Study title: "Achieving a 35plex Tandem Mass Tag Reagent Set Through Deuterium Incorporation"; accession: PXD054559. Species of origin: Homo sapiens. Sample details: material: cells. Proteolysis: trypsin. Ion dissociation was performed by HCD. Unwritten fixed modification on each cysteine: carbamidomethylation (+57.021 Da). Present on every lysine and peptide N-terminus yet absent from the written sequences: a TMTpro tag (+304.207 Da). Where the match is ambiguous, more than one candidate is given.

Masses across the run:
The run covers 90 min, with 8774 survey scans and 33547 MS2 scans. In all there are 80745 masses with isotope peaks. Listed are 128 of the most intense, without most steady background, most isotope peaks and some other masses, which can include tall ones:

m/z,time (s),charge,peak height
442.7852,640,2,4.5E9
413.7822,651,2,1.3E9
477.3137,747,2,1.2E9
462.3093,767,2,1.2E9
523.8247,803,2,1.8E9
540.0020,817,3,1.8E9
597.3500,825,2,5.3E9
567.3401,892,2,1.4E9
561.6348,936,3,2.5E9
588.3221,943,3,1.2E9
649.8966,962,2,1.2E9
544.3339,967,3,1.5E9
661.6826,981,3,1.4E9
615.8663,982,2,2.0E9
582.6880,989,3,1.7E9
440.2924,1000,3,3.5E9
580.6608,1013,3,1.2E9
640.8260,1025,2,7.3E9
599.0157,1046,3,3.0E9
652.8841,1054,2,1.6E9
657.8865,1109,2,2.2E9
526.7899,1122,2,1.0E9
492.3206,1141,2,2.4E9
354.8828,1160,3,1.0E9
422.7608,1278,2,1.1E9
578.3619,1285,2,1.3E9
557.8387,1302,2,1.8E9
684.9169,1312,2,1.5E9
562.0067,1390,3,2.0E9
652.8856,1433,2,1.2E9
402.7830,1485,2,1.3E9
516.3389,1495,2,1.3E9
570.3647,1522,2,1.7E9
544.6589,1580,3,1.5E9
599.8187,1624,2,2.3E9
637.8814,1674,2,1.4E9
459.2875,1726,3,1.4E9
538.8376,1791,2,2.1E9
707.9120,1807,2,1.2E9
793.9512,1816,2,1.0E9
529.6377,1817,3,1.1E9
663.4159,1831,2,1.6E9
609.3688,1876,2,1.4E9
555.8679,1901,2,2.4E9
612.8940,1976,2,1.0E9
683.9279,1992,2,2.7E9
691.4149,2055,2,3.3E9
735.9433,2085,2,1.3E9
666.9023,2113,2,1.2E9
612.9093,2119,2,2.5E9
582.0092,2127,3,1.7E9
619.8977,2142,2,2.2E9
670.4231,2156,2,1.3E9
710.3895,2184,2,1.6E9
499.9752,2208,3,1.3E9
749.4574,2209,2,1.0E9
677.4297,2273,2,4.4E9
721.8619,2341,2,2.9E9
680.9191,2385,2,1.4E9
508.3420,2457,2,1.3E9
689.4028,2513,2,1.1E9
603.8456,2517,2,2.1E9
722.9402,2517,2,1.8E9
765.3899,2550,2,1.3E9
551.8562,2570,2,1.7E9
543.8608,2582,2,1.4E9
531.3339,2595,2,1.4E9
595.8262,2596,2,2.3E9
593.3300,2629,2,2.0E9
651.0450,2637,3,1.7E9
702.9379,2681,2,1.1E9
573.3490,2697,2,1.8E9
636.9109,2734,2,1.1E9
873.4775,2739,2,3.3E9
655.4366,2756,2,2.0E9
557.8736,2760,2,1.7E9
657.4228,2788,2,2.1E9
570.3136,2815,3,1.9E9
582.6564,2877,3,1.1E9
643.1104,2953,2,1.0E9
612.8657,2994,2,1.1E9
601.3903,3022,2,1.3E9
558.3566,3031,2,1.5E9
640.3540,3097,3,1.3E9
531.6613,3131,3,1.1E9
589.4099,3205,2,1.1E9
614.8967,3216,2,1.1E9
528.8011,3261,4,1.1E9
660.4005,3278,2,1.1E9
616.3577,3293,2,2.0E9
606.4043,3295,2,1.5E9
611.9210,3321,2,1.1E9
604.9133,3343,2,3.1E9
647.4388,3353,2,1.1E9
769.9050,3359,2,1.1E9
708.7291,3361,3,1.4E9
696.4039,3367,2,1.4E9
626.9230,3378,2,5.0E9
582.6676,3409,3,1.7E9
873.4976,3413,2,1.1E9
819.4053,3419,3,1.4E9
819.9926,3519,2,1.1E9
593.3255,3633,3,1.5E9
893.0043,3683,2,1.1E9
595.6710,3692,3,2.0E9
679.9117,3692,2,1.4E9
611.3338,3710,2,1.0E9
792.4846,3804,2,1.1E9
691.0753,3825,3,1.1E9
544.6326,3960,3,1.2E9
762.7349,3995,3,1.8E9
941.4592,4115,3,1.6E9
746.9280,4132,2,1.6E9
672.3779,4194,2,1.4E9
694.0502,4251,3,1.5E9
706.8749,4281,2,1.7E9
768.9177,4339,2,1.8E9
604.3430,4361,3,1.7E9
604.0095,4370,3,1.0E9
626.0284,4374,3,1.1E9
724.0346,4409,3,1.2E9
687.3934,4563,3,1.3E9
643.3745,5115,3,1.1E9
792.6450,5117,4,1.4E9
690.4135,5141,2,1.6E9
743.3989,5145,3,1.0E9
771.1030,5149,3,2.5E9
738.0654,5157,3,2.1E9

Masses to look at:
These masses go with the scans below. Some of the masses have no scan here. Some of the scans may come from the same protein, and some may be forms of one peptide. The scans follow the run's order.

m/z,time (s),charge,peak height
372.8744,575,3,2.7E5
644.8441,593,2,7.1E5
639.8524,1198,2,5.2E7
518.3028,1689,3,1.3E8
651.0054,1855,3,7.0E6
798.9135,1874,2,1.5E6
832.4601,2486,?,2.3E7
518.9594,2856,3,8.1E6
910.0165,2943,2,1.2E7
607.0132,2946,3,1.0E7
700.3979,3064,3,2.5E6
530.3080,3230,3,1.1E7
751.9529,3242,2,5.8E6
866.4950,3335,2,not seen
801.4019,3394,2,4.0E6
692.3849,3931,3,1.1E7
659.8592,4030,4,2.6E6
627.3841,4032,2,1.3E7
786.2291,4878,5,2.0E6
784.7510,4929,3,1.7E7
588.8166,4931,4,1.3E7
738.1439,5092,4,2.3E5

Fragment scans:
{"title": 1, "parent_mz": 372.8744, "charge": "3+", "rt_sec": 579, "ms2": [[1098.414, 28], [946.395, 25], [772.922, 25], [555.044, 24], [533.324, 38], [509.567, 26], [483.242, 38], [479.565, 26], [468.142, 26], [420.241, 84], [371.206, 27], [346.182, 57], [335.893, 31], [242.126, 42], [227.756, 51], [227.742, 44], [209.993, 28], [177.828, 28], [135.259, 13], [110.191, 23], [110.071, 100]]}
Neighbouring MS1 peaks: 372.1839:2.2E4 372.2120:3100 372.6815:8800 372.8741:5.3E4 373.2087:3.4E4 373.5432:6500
Fragment ions: 346.182 -> y3 +GNR | 483.242 -> y4 +H | 242.126 -> y4^2+ | 420.241 -> b1 +D | 533.324 -> b2 +I | 110.071 -> imm. H
Candidates, best first:
1) DITHGNR	95%
Protein: Large ribosomal subunit protein mL49 (MRPL49, Q13405)

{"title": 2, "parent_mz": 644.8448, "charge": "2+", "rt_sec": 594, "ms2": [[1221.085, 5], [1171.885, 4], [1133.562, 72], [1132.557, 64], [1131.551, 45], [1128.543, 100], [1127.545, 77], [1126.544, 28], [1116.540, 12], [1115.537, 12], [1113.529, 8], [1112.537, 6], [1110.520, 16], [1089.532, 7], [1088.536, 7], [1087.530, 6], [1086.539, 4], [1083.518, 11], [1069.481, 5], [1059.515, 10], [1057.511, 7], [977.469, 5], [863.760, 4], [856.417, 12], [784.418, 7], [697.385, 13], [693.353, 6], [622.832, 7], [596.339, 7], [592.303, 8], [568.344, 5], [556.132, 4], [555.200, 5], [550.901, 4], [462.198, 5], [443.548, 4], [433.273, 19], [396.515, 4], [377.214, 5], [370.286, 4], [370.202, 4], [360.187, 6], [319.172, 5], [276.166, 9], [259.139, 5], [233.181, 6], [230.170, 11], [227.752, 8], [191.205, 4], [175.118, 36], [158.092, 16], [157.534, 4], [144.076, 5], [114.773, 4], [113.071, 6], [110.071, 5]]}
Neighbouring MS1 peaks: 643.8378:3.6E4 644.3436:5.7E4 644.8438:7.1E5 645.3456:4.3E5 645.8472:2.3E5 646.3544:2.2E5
Fragment ions: 175.118 -> y1 +R | 276.166 -> y2 +T | 377.214 -> y3 +T | 592.303 -> y5 +SQ | 693.353 -> y6 +T | 856.417 -> y7 +Y | 433.273 -> b1 +Q | 596.339 -> b2 +Y | 697.385 -> b3 +T | 784.418 -> b4 +S | 158.092 -> y1-NH3 | 259.139 -> y2-NH3 | 360.187 -> y3-NH3 | 568.344 -> a2
Candidates, best first:
1) QYTSQTTR	99%
Protein: Protein virilizer homolog (VIRMA, Q69YN4)

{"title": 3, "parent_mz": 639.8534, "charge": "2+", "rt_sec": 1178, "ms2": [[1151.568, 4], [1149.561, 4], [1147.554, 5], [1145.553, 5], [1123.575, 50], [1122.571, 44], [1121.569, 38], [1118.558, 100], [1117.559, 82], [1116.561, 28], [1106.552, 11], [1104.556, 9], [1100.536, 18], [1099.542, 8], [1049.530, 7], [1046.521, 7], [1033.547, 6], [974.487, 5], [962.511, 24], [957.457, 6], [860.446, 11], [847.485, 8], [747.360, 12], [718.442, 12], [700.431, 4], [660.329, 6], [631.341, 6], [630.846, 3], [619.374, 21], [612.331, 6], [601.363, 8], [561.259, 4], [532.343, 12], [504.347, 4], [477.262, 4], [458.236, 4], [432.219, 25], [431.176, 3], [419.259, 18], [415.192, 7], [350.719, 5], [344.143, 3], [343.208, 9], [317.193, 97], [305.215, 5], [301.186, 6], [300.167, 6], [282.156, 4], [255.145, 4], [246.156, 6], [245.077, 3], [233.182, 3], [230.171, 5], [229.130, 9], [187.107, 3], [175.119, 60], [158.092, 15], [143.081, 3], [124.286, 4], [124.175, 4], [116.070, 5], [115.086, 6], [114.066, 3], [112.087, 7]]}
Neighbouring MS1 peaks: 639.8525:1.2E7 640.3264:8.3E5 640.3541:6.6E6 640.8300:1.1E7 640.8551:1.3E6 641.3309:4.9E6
Fragment ions: 175.119 -> y1 +R | 246.156 -> y2 +A | 317.193 -> y3 +A | 432.219 -> y4 +D | 561.259 -> y5 +E | 660.329 -> y6 +V | 747.360 -> y7 +S | 860.446 -> y8 +L | 419.259 -> b1 +N | 532.343 -> b2 +L | 619.374 -> b3 +S | 718.442 -> b4 +V | 847.485 -> b5 +E | 962.511 -> b6 +D | 1033.547 -> b7 +A | 158.092 -> y1-NH3 | 229.130 -> y2-NH3 | 300.167 -> y3-NH3 | 415.192 -> y4-NH3 | 601.363 -> b3-H2O | 700.431 -> b4-H2O | 504.347 -> a2 | 630.846 -> p-H2O^2+ | 631.341 -> p-NH3^2+ | 115.086 -> internal-AA-CO | 143.081 -> internal-AA | 187.107 -> internal-SV | 245.077 -> internal-ED | 344.143 -> internal-VED | 431.176 -> internal-SVED | 112.087 -> imm. R-NH3 | 305.215 -> tag ion
Candidates, best first:
1) NLSVEDAAR	99%
Protein: Catalase (CAT, P04040)

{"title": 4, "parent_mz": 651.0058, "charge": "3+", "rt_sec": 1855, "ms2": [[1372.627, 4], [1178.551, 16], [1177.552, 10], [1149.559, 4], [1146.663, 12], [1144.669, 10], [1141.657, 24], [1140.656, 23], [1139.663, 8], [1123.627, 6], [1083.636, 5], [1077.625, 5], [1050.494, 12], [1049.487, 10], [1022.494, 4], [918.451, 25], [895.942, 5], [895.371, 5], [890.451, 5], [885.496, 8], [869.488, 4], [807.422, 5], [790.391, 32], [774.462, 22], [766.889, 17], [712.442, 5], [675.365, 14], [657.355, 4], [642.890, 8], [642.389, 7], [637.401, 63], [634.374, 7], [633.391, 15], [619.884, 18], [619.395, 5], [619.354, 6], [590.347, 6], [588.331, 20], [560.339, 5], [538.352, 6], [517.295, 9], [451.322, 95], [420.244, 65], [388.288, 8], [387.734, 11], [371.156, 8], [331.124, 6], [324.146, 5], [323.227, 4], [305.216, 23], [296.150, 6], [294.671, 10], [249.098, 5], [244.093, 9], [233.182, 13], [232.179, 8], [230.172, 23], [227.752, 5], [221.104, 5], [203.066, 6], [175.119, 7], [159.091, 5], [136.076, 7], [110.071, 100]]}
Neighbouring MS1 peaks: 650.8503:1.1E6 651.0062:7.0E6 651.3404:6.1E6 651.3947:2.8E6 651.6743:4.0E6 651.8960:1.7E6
Fragment ions: 451.322 -> y1 +K | 637.401 -> y2 +W | 774.462 -> y3 +H | 387.734 -> y3^2+ | 420.244 -> b1 +D | 517.295 -> b2 +P | 588.331 -> b3 +A | 675.365 -> b4 +S | 790.391 -> b5 +D | 918.451 -> b6 +Q | 1049.487 -> b7 +M | 1177.552 -> b8 +Q | 885.496 -> y4-NH3 | 657.355 -> b4-H2O | 560.339 -> a3 | 890.451 -> a6 | 1149.559 -> a8 | 203.066 -> internal-SD | 244.093 -> internal-DQ | 296.150 -> internal-HW-CO | 324.146 -> internal-HW | 331.124 -> internal-SDQ | 371.156 -> internal-PASD | 110.071 -> imm. H | 159.091 -> imm. W | 305.216 -> tag ion | 1050.494 -> b7 M+1
Candidates, best first:
1) DPASDQMQHWK	99%
Protein: Catalase (CAT, P04040)

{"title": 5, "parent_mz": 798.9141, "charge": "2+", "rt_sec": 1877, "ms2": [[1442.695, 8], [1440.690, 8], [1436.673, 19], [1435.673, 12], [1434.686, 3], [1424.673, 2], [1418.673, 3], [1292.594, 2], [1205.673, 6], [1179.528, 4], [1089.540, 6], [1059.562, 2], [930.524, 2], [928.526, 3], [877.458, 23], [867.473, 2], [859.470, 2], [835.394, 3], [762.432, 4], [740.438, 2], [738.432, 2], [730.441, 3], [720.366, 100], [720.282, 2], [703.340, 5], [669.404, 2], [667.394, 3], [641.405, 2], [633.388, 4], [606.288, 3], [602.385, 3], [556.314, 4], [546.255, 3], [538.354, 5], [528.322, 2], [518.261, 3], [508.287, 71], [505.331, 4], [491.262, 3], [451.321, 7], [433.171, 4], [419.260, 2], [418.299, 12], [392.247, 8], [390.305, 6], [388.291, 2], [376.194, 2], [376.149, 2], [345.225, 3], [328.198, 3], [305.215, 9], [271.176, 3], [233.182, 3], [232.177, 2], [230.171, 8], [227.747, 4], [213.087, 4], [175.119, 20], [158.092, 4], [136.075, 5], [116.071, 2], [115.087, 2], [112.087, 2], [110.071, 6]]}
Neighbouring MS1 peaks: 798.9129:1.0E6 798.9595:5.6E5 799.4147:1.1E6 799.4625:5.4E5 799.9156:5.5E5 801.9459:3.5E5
Fragment ions: 175.119 -> y1 +R | 345.225 -> y3 +GI | 508.287 -> y4 +Y | 720.366 -> y6 +PD | 835.394 -> y7 +D | 1179.528 -> y10 +SQE | 418.299 -> b1 +L | 505.331 -> b2 +S | 633.388 -> b3 +Q | 762.432 -> b4 +E | 877.458 -> b5 +D | 1089.540 -> b7 +PD | 158.092 -> y1-NH3 | 271.176 -> y2-NH3 | 328.198 -> y3-NH3 | 491.262 -> y4-NH3 | 606.288 -> y5-NH3 | 703.340 -> y6-NH3 | 1292.594 -> b9-NH3 | 390.305 -> a1 | 213.087 -> internal-DP | 376.149 -> internal-PDY | 433.171 -> internal-PDYG | 546.255 -> internal-PDYGI | 112.087 -> imm. R-NH3 | 136.075 -> imm. Y | 305.215 -> tag ion
Candidates, best first:
1) LSQEDPDYGIR	99%
Protein: Catalase (CAT, P04040)

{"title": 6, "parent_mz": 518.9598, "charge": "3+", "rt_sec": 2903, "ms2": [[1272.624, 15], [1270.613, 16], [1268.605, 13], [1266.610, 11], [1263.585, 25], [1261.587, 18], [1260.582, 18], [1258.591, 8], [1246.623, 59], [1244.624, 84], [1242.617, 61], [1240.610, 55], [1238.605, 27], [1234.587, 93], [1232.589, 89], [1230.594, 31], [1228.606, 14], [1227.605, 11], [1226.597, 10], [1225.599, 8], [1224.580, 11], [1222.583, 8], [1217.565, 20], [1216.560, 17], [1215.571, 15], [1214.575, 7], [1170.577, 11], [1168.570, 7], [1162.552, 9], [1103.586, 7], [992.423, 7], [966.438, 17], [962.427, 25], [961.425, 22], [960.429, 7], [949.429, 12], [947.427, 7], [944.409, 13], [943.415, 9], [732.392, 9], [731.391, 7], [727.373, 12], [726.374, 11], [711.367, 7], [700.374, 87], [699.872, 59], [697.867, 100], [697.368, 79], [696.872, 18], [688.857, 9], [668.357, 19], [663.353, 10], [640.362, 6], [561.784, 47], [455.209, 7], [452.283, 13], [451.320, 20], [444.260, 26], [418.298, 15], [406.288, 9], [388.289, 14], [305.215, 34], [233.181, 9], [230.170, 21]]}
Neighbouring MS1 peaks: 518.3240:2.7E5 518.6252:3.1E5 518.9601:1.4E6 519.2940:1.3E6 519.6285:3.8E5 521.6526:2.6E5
Fragment ions: nothing assigned
Candidates, best first: no peptide assigned

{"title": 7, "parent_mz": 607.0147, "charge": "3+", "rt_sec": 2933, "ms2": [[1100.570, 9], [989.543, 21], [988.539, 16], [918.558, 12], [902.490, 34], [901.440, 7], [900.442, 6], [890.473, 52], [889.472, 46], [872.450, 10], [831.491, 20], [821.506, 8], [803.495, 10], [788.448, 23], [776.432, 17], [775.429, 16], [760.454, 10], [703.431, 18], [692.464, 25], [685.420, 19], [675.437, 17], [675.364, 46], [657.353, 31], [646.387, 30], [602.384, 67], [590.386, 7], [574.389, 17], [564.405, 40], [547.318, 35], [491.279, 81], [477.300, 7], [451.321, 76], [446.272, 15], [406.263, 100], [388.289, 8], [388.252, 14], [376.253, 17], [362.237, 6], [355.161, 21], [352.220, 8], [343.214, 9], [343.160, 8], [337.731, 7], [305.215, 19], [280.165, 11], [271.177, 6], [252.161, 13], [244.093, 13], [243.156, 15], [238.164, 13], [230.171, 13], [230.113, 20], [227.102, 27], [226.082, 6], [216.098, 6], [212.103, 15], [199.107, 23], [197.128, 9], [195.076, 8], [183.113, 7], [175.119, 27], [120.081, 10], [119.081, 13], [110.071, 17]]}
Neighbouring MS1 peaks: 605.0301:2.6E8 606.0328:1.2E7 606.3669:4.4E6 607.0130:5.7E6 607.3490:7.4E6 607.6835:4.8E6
Fragment ions: 175.119 -> y1 +R | 446.272 -> y4 +GTL | 547.318 -> y5 +T | 646.387 -> y6 +V | 775.429 -> y7 +E | 889.472 -> y8 +N | 988.539 -> y9 +V | 406.263 -> b1 +T | 602.384 -> b3 +PV | 703.431 -> b4 +T | 831.491 -> b5 +Q | 271.177 -> y2-NH3 | 872.450 -> y8-NH3 | 685.420 -> b4-H2O | 574.389 -> a3 | 675.437 -> a4 | 803.495 -> a5 | 343.160 -> internal-VNE | 305.215 -> tag ion | 890.473 -> y8 M+1
Candidates, best first:
1) TPVTQVNEVTGTLR	99%
Protein: Large ribosomal subunit protein mL49 (MRPL49, Q13405)

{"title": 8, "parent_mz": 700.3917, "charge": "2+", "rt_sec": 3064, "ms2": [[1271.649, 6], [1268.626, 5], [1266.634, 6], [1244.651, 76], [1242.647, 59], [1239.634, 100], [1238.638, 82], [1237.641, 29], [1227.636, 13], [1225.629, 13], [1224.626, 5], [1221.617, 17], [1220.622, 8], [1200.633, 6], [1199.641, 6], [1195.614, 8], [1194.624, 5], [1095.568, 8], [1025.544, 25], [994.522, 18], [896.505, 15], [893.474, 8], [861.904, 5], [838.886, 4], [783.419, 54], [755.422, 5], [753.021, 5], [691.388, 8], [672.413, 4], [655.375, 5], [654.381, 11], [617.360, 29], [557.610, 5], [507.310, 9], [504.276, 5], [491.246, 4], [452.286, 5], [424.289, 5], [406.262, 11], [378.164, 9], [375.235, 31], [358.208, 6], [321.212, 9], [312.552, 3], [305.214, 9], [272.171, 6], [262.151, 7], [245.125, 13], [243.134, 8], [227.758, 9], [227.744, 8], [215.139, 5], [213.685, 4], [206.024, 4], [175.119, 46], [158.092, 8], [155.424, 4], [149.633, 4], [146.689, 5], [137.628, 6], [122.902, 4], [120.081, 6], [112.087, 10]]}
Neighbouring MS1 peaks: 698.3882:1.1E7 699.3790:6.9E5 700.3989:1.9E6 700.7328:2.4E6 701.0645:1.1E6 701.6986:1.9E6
Fragment ions: 175.119 -> y1 +R | 262.151 -> y2 +S | 375.235 -> y3 +I | 504.276 -> y4 +E | 617.360 -> y5 +I | 893.474 -> y7 +FE | 994.522 -> y8 +T | 406.262 -> b1 +T | 507.310 -> b2 +T | 654.381 -> b3 +F | 783.419 -> b4 +E | 896.505 -> b5 +I | 1025.544 -> b6 +E | 158.092 -> y1-NH3 | 245.125 -> y2-NH3 | 358.208 -> y3-NH3 | 755.422 -> a4 | 691.388 -> p-H2O^2+ | 378.164 -> internal-TFE | 112.087 -> imm. R-NH3 | 120.081 -> imm. F | 305.214 -> tag ion
Candidates, best first:
1) TTFEIEISR	99%
Protein: Protein virilizer homolog (VIRMA, Q69YN4)

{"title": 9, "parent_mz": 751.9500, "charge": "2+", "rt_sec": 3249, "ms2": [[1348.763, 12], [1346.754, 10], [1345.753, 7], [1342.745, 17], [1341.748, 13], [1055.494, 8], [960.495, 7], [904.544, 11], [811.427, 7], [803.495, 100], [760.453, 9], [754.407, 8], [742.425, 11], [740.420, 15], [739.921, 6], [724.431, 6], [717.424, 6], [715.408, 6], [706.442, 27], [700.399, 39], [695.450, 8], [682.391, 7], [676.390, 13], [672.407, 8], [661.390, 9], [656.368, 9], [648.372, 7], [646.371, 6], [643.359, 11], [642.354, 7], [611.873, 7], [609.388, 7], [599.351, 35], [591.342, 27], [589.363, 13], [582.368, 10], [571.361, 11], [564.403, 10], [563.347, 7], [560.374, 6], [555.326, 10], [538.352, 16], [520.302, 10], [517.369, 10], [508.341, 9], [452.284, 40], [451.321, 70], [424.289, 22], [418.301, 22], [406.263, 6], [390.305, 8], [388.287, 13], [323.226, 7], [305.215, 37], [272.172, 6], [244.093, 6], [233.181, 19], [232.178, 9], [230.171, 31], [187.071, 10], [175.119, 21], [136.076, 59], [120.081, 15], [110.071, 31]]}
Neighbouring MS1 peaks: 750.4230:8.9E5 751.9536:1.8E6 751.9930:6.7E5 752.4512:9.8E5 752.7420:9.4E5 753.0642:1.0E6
Fragment ions: 451.321 -> y1 +K | 538.352 -> y2 +S | 609.388 -> y3 +A | 706.442 -> y4 +P | 803.495 -> y5 +P | 904.544 -> y6 +T | 452.284 -> b1 +F | 599.351 -> b2 +F | 700.399 -> b3 +T | 682.391 -> b3-H2O | 424.289 -> a1 | 571.361 -> a2 | 672.407 -> a3 | 120.081 -> imm. F | 305.215 -> tag ion
Candidates, best first:
1) FFTPPASK	99%
Protein: Protein virilizer homolog (VIRMA, Q69YN4)

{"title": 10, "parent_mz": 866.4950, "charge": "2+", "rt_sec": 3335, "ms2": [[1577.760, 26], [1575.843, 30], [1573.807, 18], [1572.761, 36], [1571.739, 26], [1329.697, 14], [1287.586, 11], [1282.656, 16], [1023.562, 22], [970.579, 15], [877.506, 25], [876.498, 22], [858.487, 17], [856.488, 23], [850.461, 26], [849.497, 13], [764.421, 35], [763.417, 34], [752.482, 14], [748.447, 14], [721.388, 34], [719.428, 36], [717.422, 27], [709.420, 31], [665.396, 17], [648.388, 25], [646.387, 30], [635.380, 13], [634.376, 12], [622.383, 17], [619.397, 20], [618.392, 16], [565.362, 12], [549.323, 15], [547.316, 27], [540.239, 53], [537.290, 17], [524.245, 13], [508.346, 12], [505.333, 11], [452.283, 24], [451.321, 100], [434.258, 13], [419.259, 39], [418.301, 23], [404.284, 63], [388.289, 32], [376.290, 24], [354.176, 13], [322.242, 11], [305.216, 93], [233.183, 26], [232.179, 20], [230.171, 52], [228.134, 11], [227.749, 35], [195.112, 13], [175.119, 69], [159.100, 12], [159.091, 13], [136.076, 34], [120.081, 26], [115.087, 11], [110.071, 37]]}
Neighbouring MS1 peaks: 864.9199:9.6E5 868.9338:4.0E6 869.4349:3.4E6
Fragment ions: 451.321 -> y1 +K | 565.362 -> y2 +N | 622.383 -> y3 +G | 709.420 -> y4 +S | 856.488 -> y5 +F | 404.284 -> b1 +V | 505.333 -> b2 +T | 634.376 -> b3 +E | 763.417 -> b4 +E | 876.498 -> b5 +L | 1023.562 -> b6 +F | 858.487 -> b5-H2O | 376.290 -> a1 | 120.081 -> imm. F | 305.216 -> tag ion
Candidates, best first:
1) VTEELFSGNK	99%
Protein: Fucose-1-phosphate guanylyltransferase (FPGT, O14772)

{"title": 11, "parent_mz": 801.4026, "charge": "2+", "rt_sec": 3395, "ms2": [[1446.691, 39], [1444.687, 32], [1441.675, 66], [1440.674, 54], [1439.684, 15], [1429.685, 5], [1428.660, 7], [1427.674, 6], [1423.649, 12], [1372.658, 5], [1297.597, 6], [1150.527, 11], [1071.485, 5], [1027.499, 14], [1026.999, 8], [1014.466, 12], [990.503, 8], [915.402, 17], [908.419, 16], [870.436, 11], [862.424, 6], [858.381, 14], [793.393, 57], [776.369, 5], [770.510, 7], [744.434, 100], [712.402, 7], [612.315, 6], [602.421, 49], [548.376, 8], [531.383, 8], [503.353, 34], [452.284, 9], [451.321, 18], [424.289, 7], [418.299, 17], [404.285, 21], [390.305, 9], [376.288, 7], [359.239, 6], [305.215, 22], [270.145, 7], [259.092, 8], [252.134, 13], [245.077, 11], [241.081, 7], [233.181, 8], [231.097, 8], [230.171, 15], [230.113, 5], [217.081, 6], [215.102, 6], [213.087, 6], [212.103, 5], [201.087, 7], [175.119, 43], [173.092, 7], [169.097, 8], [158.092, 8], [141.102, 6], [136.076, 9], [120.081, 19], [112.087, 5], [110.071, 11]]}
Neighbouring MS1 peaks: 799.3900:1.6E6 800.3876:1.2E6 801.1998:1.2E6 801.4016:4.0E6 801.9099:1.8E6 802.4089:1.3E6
Fragment ions: 175.119 -> y1 +R | 359.239 -> y3 +AL | 744.434 -> y7 | 990.503 -> y9 +MD | 1150.527 -> y10 +C | 452.284 -> b1 +F | 612.315 -> b2 +C | 858.381 -> b4 +MD | 915.402 -> b5 +G | 1014.466 -> b6 +V | 158.092 -> y1-NH3 | 1297.597 -> b9-NH3 | 424.289 -> a1 | 112.087 -> imm. R-NH3 | 120.081 -> imm. F | 305.215 -> tag ion
Candidates, best first:
1) FCMDGVQTALR	90%
Protein: Conserved oligomeric Golgi complex subunit 4 (COG4, Q9H9E3)

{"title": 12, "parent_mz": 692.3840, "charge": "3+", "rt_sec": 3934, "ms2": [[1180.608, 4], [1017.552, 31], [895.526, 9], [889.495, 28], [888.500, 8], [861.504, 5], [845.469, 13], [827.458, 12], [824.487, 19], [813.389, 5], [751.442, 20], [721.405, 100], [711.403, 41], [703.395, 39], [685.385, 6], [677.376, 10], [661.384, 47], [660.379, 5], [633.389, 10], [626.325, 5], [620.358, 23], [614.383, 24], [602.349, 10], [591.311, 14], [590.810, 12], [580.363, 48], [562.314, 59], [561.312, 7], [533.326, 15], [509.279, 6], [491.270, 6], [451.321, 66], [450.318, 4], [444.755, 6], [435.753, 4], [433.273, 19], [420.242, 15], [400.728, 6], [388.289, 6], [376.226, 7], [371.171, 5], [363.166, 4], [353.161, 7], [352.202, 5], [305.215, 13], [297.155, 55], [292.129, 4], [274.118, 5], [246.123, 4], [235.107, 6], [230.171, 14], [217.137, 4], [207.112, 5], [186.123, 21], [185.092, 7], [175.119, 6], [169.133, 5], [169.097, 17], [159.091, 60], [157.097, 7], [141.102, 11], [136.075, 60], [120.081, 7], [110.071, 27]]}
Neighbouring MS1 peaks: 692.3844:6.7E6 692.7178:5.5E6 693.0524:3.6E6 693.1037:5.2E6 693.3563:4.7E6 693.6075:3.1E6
Fragment ions: 451.321 -> y1 +K | 580.363 -> y2 +E | 711.403 -> y3 +M | 824.487 -> y4 +L | 895.526 -> y5 +A | 420.242 -> b1 +D | 533.326 -> b2 +L | 620.358 -> b3 +S | 721.405 -> b4 +T | 889.495 -> b6 +PA | 1017.552 -> b7 +Q | 1180.608 -> b8 +Y | 602.349 -> b3-H2O | 703.395 -> b4-H2O | 861.504 -> a6 | 141.102 -> internal-PA-CO | 169.097 -> internal-PA | 207.112 -> internal-YA-CO | 235.107 -> internal-YA | 292.129 -> internal-QY | 297.155 -> internal-PAQ | 363.166 -> internal-AQY | 136.075 -> imm. Y | 305.215 -> tag ion
Candidates, best first:
1) DLSTPAQYALMEK	99%
Protein: Ras-related protein Rab-34 (RAB34, Q9BZG1)

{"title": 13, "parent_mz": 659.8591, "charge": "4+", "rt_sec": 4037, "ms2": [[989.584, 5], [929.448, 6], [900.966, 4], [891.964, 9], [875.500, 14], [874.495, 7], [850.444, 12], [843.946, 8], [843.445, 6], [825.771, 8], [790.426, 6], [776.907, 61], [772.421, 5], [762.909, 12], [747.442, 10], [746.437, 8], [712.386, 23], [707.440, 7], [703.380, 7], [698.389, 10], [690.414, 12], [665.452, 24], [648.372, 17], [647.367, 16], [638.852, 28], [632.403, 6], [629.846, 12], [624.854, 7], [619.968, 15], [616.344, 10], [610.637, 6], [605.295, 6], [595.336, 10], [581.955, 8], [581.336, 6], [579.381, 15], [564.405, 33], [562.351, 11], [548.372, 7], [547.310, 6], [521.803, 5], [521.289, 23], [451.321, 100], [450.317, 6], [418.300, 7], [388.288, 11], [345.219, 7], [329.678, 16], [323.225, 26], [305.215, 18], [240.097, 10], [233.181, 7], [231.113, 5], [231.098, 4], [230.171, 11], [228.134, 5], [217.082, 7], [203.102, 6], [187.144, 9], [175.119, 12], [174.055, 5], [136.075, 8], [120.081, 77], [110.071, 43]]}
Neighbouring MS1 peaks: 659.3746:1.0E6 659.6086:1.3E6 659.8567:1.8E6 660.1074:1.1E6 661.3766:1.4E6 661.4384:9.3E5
Fragment ions: 451.321 -> y1 +K | 579.381 -> y2 +Q | 707.440 -> y3 +Q | 521.803 -> b7^2+ | 595.336 -> b8^2+ +F | 638.852 -> b9^2+ +S | 712.386 -> b10^2+ +F | 776.907 -> b11^2+ +E | 850.444 -> b12^2+ +F | 900.966 -> b13^2+ +T | 562.351 -> y2-NH3 | 629.846 -> b9-H2O^2+ | 703.380 -> b10-H2O^2+ | 891.964 -> b13-H2O^2+ | 203.102 -> internal-TE-CO | 228.134 -> internal-GLG | 231.098 -> internal-TE | 120.081 -> imm. F | 305.215 -> tag ion
Candidates, best first:
1) QREPGLGFSFEFTEQQK	90%
Protein: Medium-chain specific acyl-CoA dehydrogenase, mitochondrial (ACADM, P11310)

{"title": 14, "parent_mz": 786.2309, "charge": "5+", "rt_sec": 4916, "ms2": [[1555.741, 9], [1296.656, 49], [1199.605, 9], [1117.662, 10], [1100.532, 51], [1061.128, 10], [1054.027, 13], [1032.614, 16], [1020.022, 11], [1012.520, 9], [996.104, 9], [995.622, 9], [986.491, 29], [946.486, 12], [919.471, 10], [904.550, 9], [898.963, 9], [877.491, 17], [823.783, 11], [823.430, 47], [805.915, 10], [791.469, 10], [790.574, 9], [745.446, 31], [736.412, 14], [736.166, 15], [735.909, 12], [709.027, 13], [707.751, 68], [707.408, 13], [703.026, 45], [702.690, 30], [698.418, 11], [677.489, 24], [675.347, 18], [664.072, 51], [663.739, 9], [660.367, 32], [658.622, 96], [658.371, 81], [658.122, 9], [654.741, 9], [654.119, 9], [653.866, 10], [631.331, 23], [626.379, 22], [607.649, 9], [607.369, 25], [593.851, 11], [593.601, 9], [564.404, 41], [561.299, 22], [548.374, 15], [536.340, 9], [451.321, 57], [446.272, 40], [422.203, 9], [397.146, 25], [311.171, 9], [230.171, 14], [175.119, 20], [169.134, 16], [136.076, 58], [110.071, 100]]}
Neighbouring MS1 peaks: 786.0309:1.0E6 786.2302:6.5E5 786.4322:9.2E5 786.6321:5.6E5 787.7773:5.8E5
Fragment ions: 175.119 -> y1 +R | 446.272 -> y4 +TAV | 561.299 -> y5 +D | 660.367 -> y6 +V | 823.430 -> y7 +Y | 986.491 -> y8 +Y | 1100.532 -> y9 +N | 1199.605 -> y10 +V | 1296.656 -> y11 +P | 1555.741 -> y14 +SGD | 1054.027 -> y19^2+ | 607.369 -> b8^3+ | 626.379 -> b9^3+ +G | 664.072 -> b10^3+ +L | 1061.128 -> b11^2+ +M | 707.751 -> b11^3+ | 1117.662 -> b12^2+ +I | 745.446 -> b12^3+ | 877.491 -> b16^3+ | 311.171 -> internal-PVN | 397.146 -> internal-HSGD | 110.071 -> imm. H | 136.076 -> imm. Y
Candidates, best first:
1) AKSMKFVDGLMIHSGDPVNYYVDTAVR selected as M+1	99%
Protein: Small ribosomal subunit protein uS3 (RPS3, P23396)

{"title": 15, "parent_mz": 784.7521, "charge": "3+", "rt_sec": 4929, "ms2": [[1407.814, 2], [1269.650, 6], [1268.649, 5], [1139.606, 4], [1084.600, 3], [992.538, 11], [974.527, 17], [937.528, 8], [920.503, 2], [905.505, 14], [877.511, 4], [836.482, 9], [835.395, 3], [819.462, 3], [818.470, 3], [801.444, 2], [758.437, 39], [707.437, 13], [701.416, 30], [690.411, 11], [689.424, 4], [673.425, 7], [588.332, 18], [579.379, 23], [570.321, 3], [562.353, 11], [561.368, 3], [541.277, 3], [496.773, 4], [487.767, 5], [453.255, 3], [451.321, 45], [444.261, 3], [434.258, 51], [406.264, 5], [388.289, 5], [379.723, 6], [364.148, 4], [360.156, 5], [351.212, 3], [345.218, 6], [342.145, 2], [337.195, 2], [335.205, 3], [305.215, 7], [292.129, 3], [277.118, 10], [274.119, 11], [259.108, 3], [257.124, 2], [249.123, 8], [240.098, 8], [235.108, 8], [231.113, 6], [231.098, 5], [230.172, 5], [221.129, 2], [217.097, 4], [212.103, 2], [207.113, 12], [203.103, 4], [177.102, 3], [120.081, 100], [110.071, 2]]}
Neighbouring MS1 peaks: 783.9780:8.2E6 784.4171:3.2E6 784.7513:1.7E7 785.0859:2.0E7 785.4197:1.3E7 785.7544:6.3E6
Against scan 13, the neutral mass is about 284.17 Da lighter. The peaks in common include scan 13's y1, y2 and y3.
Fragment ions: 451.321 -> y1 +K | 579.379 -> y2 +Q | 707.437 -> y3 +Q | 836.482 -> y4 +E | 937.528 -> y5 +T | 1084.600 -> y6 +F | 434.258 -> b1 +E | 588.332 -> b3 +PG | 701.416 -> b4 +L | 758.437 -> b5 +G | 905.505 -> b6 +F | 992.538 -> b7 +S | 1139.606 -> b8 +F | 1268.649 -> b9 +E | 561.368 -> y2-H2O | 562.353 -> y2-NH3 | 689.424 -> y3-H2O | 690.411 -> y3-NH3 | 818.470 -> y4-H2O | 819.462 -> y4-NH3 | 920.503 -> y5-NH3 | 570.321 -> b3-H2O | 974.527 -> b7-H2O | 406.264 -> a1 | 673.425 -> a4 | 877.511 -> a6 | 203.103 -> internal-TE-CO | 207.113 -> internal-FS-CO | 217.097 -> internal-FS-H2O | 221.129 -> internal-FT-CO | 231.098 -> internal-TE | 231.113 -> internal-FT-H2O | 235.108 -> internal-FS | 249.123 -> internal-FT | 257.124 -> internal-QQ | 259.108 -> internal-FE-H2O | 274.119 -> internal-GFS-H2O | 277.118 -> internal-FE | 292.129 -> internal-GFS | 364.148 -> internal-SFE | 120.081 -> imm. F | 305.215 -> tag ion | 1269.650 -> b9 M+1
Candidates, best first:
1) EPGLGFSFEFTEQQK	99%
Protein: Medium-chain specific acyl-CoA dehydrogenase, mitochondrial (ACADM, P11310)

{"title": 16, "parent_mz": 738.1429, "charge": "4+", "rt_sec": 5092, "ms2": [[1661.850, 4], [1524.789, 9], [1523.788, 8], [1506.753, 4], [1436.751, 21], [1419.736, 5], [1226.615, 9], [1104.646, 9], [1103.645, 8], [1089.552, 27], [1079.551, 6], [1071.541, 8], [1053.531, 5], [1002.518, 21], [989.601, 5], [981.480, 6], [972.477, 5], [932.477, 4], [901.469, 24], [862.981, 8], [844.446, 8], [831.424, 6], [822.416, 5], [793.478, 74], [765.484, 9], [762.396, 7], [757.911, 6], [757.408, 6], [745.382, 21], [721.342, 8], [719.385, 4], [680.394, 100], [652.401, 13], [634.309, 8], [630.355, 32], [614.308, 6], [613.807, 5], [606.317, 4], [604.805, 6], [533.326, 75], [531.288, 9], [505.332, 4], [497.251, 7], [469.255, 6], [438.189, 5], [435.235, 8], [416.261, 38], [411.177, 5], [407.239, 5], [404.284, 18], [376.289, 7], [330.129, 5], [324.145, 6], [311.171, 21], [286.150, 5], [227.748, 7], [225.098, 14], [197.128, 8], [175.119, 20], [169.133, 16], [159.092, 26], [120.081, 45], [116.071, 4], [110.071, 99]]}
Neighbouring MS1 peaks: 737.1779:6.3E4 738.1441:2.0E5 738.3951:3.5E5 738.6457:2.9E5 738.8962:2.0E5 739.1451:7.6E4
Fragment ions: 175.119 -> y1 +R | 416.261 -> y3 +LQ | 531.288 -> y4 +D | 630.355 -> y5 +V | 745.382 -> y6 +D | 844.446 -> y7 +V | 901.469 -> y8 +G | 1002.518 -> y9 +T | 1089.552 -> y10 +S | 1226.615 -> y11 +H | 613.807 -> y11^2+ | 1436.751 -> y13 +PL | 1523.788 -> y14 +S | 762.396 -> y14^2+ | 404.284 -> b1 +V | 533.326 -> b2 +E | 680.394 -> b3 +F | 793.478 -> b4 +L | 989.601 -> b6 +PV | 1103.645 -> b7 +N | 757.408 -> b10^2+ +WHS | 286.150 -> y2-NH3 | 1071.541 -> y10-H2O | 604.805 -> y11-H2O^2+ | 1419.736 -> y13-NH3 | 1506.753 -> y14-NH3 | 822.416 -> y15-NH3^2+ | 972.477 -> y17-NH3^2+ | 376.289 -> a1 | 505.332 -> a2 | 652.401 -> a3 | 765.484 -> a4 | 169.133 -> internal-PV-CO | 197.128 -> internal-PV | 225.098 -> internal-HS | 311.171 -> internal-PVN | 324.145 -> internal-WH | 330.129 -> internal-DVD | 411.177 -> internal-WHS | 435.235 -> internal-HSPL | 438.189 -> internal-NWH | 497.251 -> internal-PVNW | 634.309 -> internal-PVNWH | 721.342 -> internal-PVNWHS | 110.071 -> imm. H | 120.081 -> imm. F | 159.092 -> imm. W | 614.308 -> y11^2+ M+1 | 757.911 -> b10^2+ M+1 | 1104.646 -> b7 M+1 | 1524.789 -> y14 M+1
Candidates, best first:
1) VEFLPVNWHSPLHSTGVDVDLQR	99%
Protein: Triacylglycerol hydrolase DDHD2 (DDHD2, O94830)

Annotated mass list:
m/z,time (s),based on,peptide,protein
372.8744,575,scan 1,DITHGNR,MRPL49
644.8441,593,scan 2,QYTSQTTR,VIRMA
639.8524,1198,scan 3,NLSVEDAAR,CAT
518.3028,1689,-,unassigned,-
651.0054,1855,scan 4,DPASDQMQHWK,CAT
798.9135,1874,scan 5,LSQEDPDYGIR,CAT
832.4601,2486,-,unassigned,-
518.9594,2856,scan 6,unassigned,-
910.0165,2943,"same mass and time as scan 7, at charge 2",TPVTQVNEVTGTLR,MRPL49
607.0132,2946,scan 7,TPVTQVNEVTGTLR,MRPL49
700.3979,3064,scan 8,TTFEIEISR,VIRMA
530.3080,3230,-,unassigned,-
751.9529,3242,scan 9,FFTPPASK,VIRMA
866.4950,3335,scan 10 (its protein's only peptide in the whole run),VTEELFSGNK,FPGT (rests on one peptide)
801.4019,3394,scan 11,FCMDGVQTALR,COG4
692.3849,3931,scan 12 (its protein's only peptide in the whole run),DLSTPAQYALMEK,RAB34 (rests on one peptide)
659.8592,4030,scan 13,QREPGLGFSFEFTEQQK,ACADM
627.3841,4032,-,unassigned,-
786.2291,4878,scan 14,AKSMKFVDGLMIHSGDPVNYYVDTAVR selected as M+1,RPS3
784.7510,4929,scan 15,EPGLGFSFEFTEQQK,ACADM
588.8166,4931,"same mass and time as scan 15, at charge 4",EPGLGFSFEFTEQQK,ACADM
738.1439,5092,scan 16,VEFLPVNWHSPLHSTGVDVDLQR,DDHD2

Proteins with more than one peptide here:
- Scans 1 and 7: 2 peptides of Large ribosomal subunit protein mL49 (MRPL49, Q13405). These scans cover residues 99-105 and 135-148 of its 166 residues.
- Scans 2, 8 and 9: 3 peptides of Protein virilizer homolog (VIRMA, Q69YN4). These scans cover residues 357-365, 1217-1224 and 1706-1713 of its 1812 residues.
- Scans 3, 4 and 5: 3 peptides of Catalase (CAT, P04040). These scans cover residues 6-16 and 244-263 of its 527 residues.
- Scans 13 and 15: 2 peptides of Medium-chain specific acyl-CoA dehydrogenase, mitochondrial (ACADM, P11310). These scans cover residues 30-46 of its 421 residues.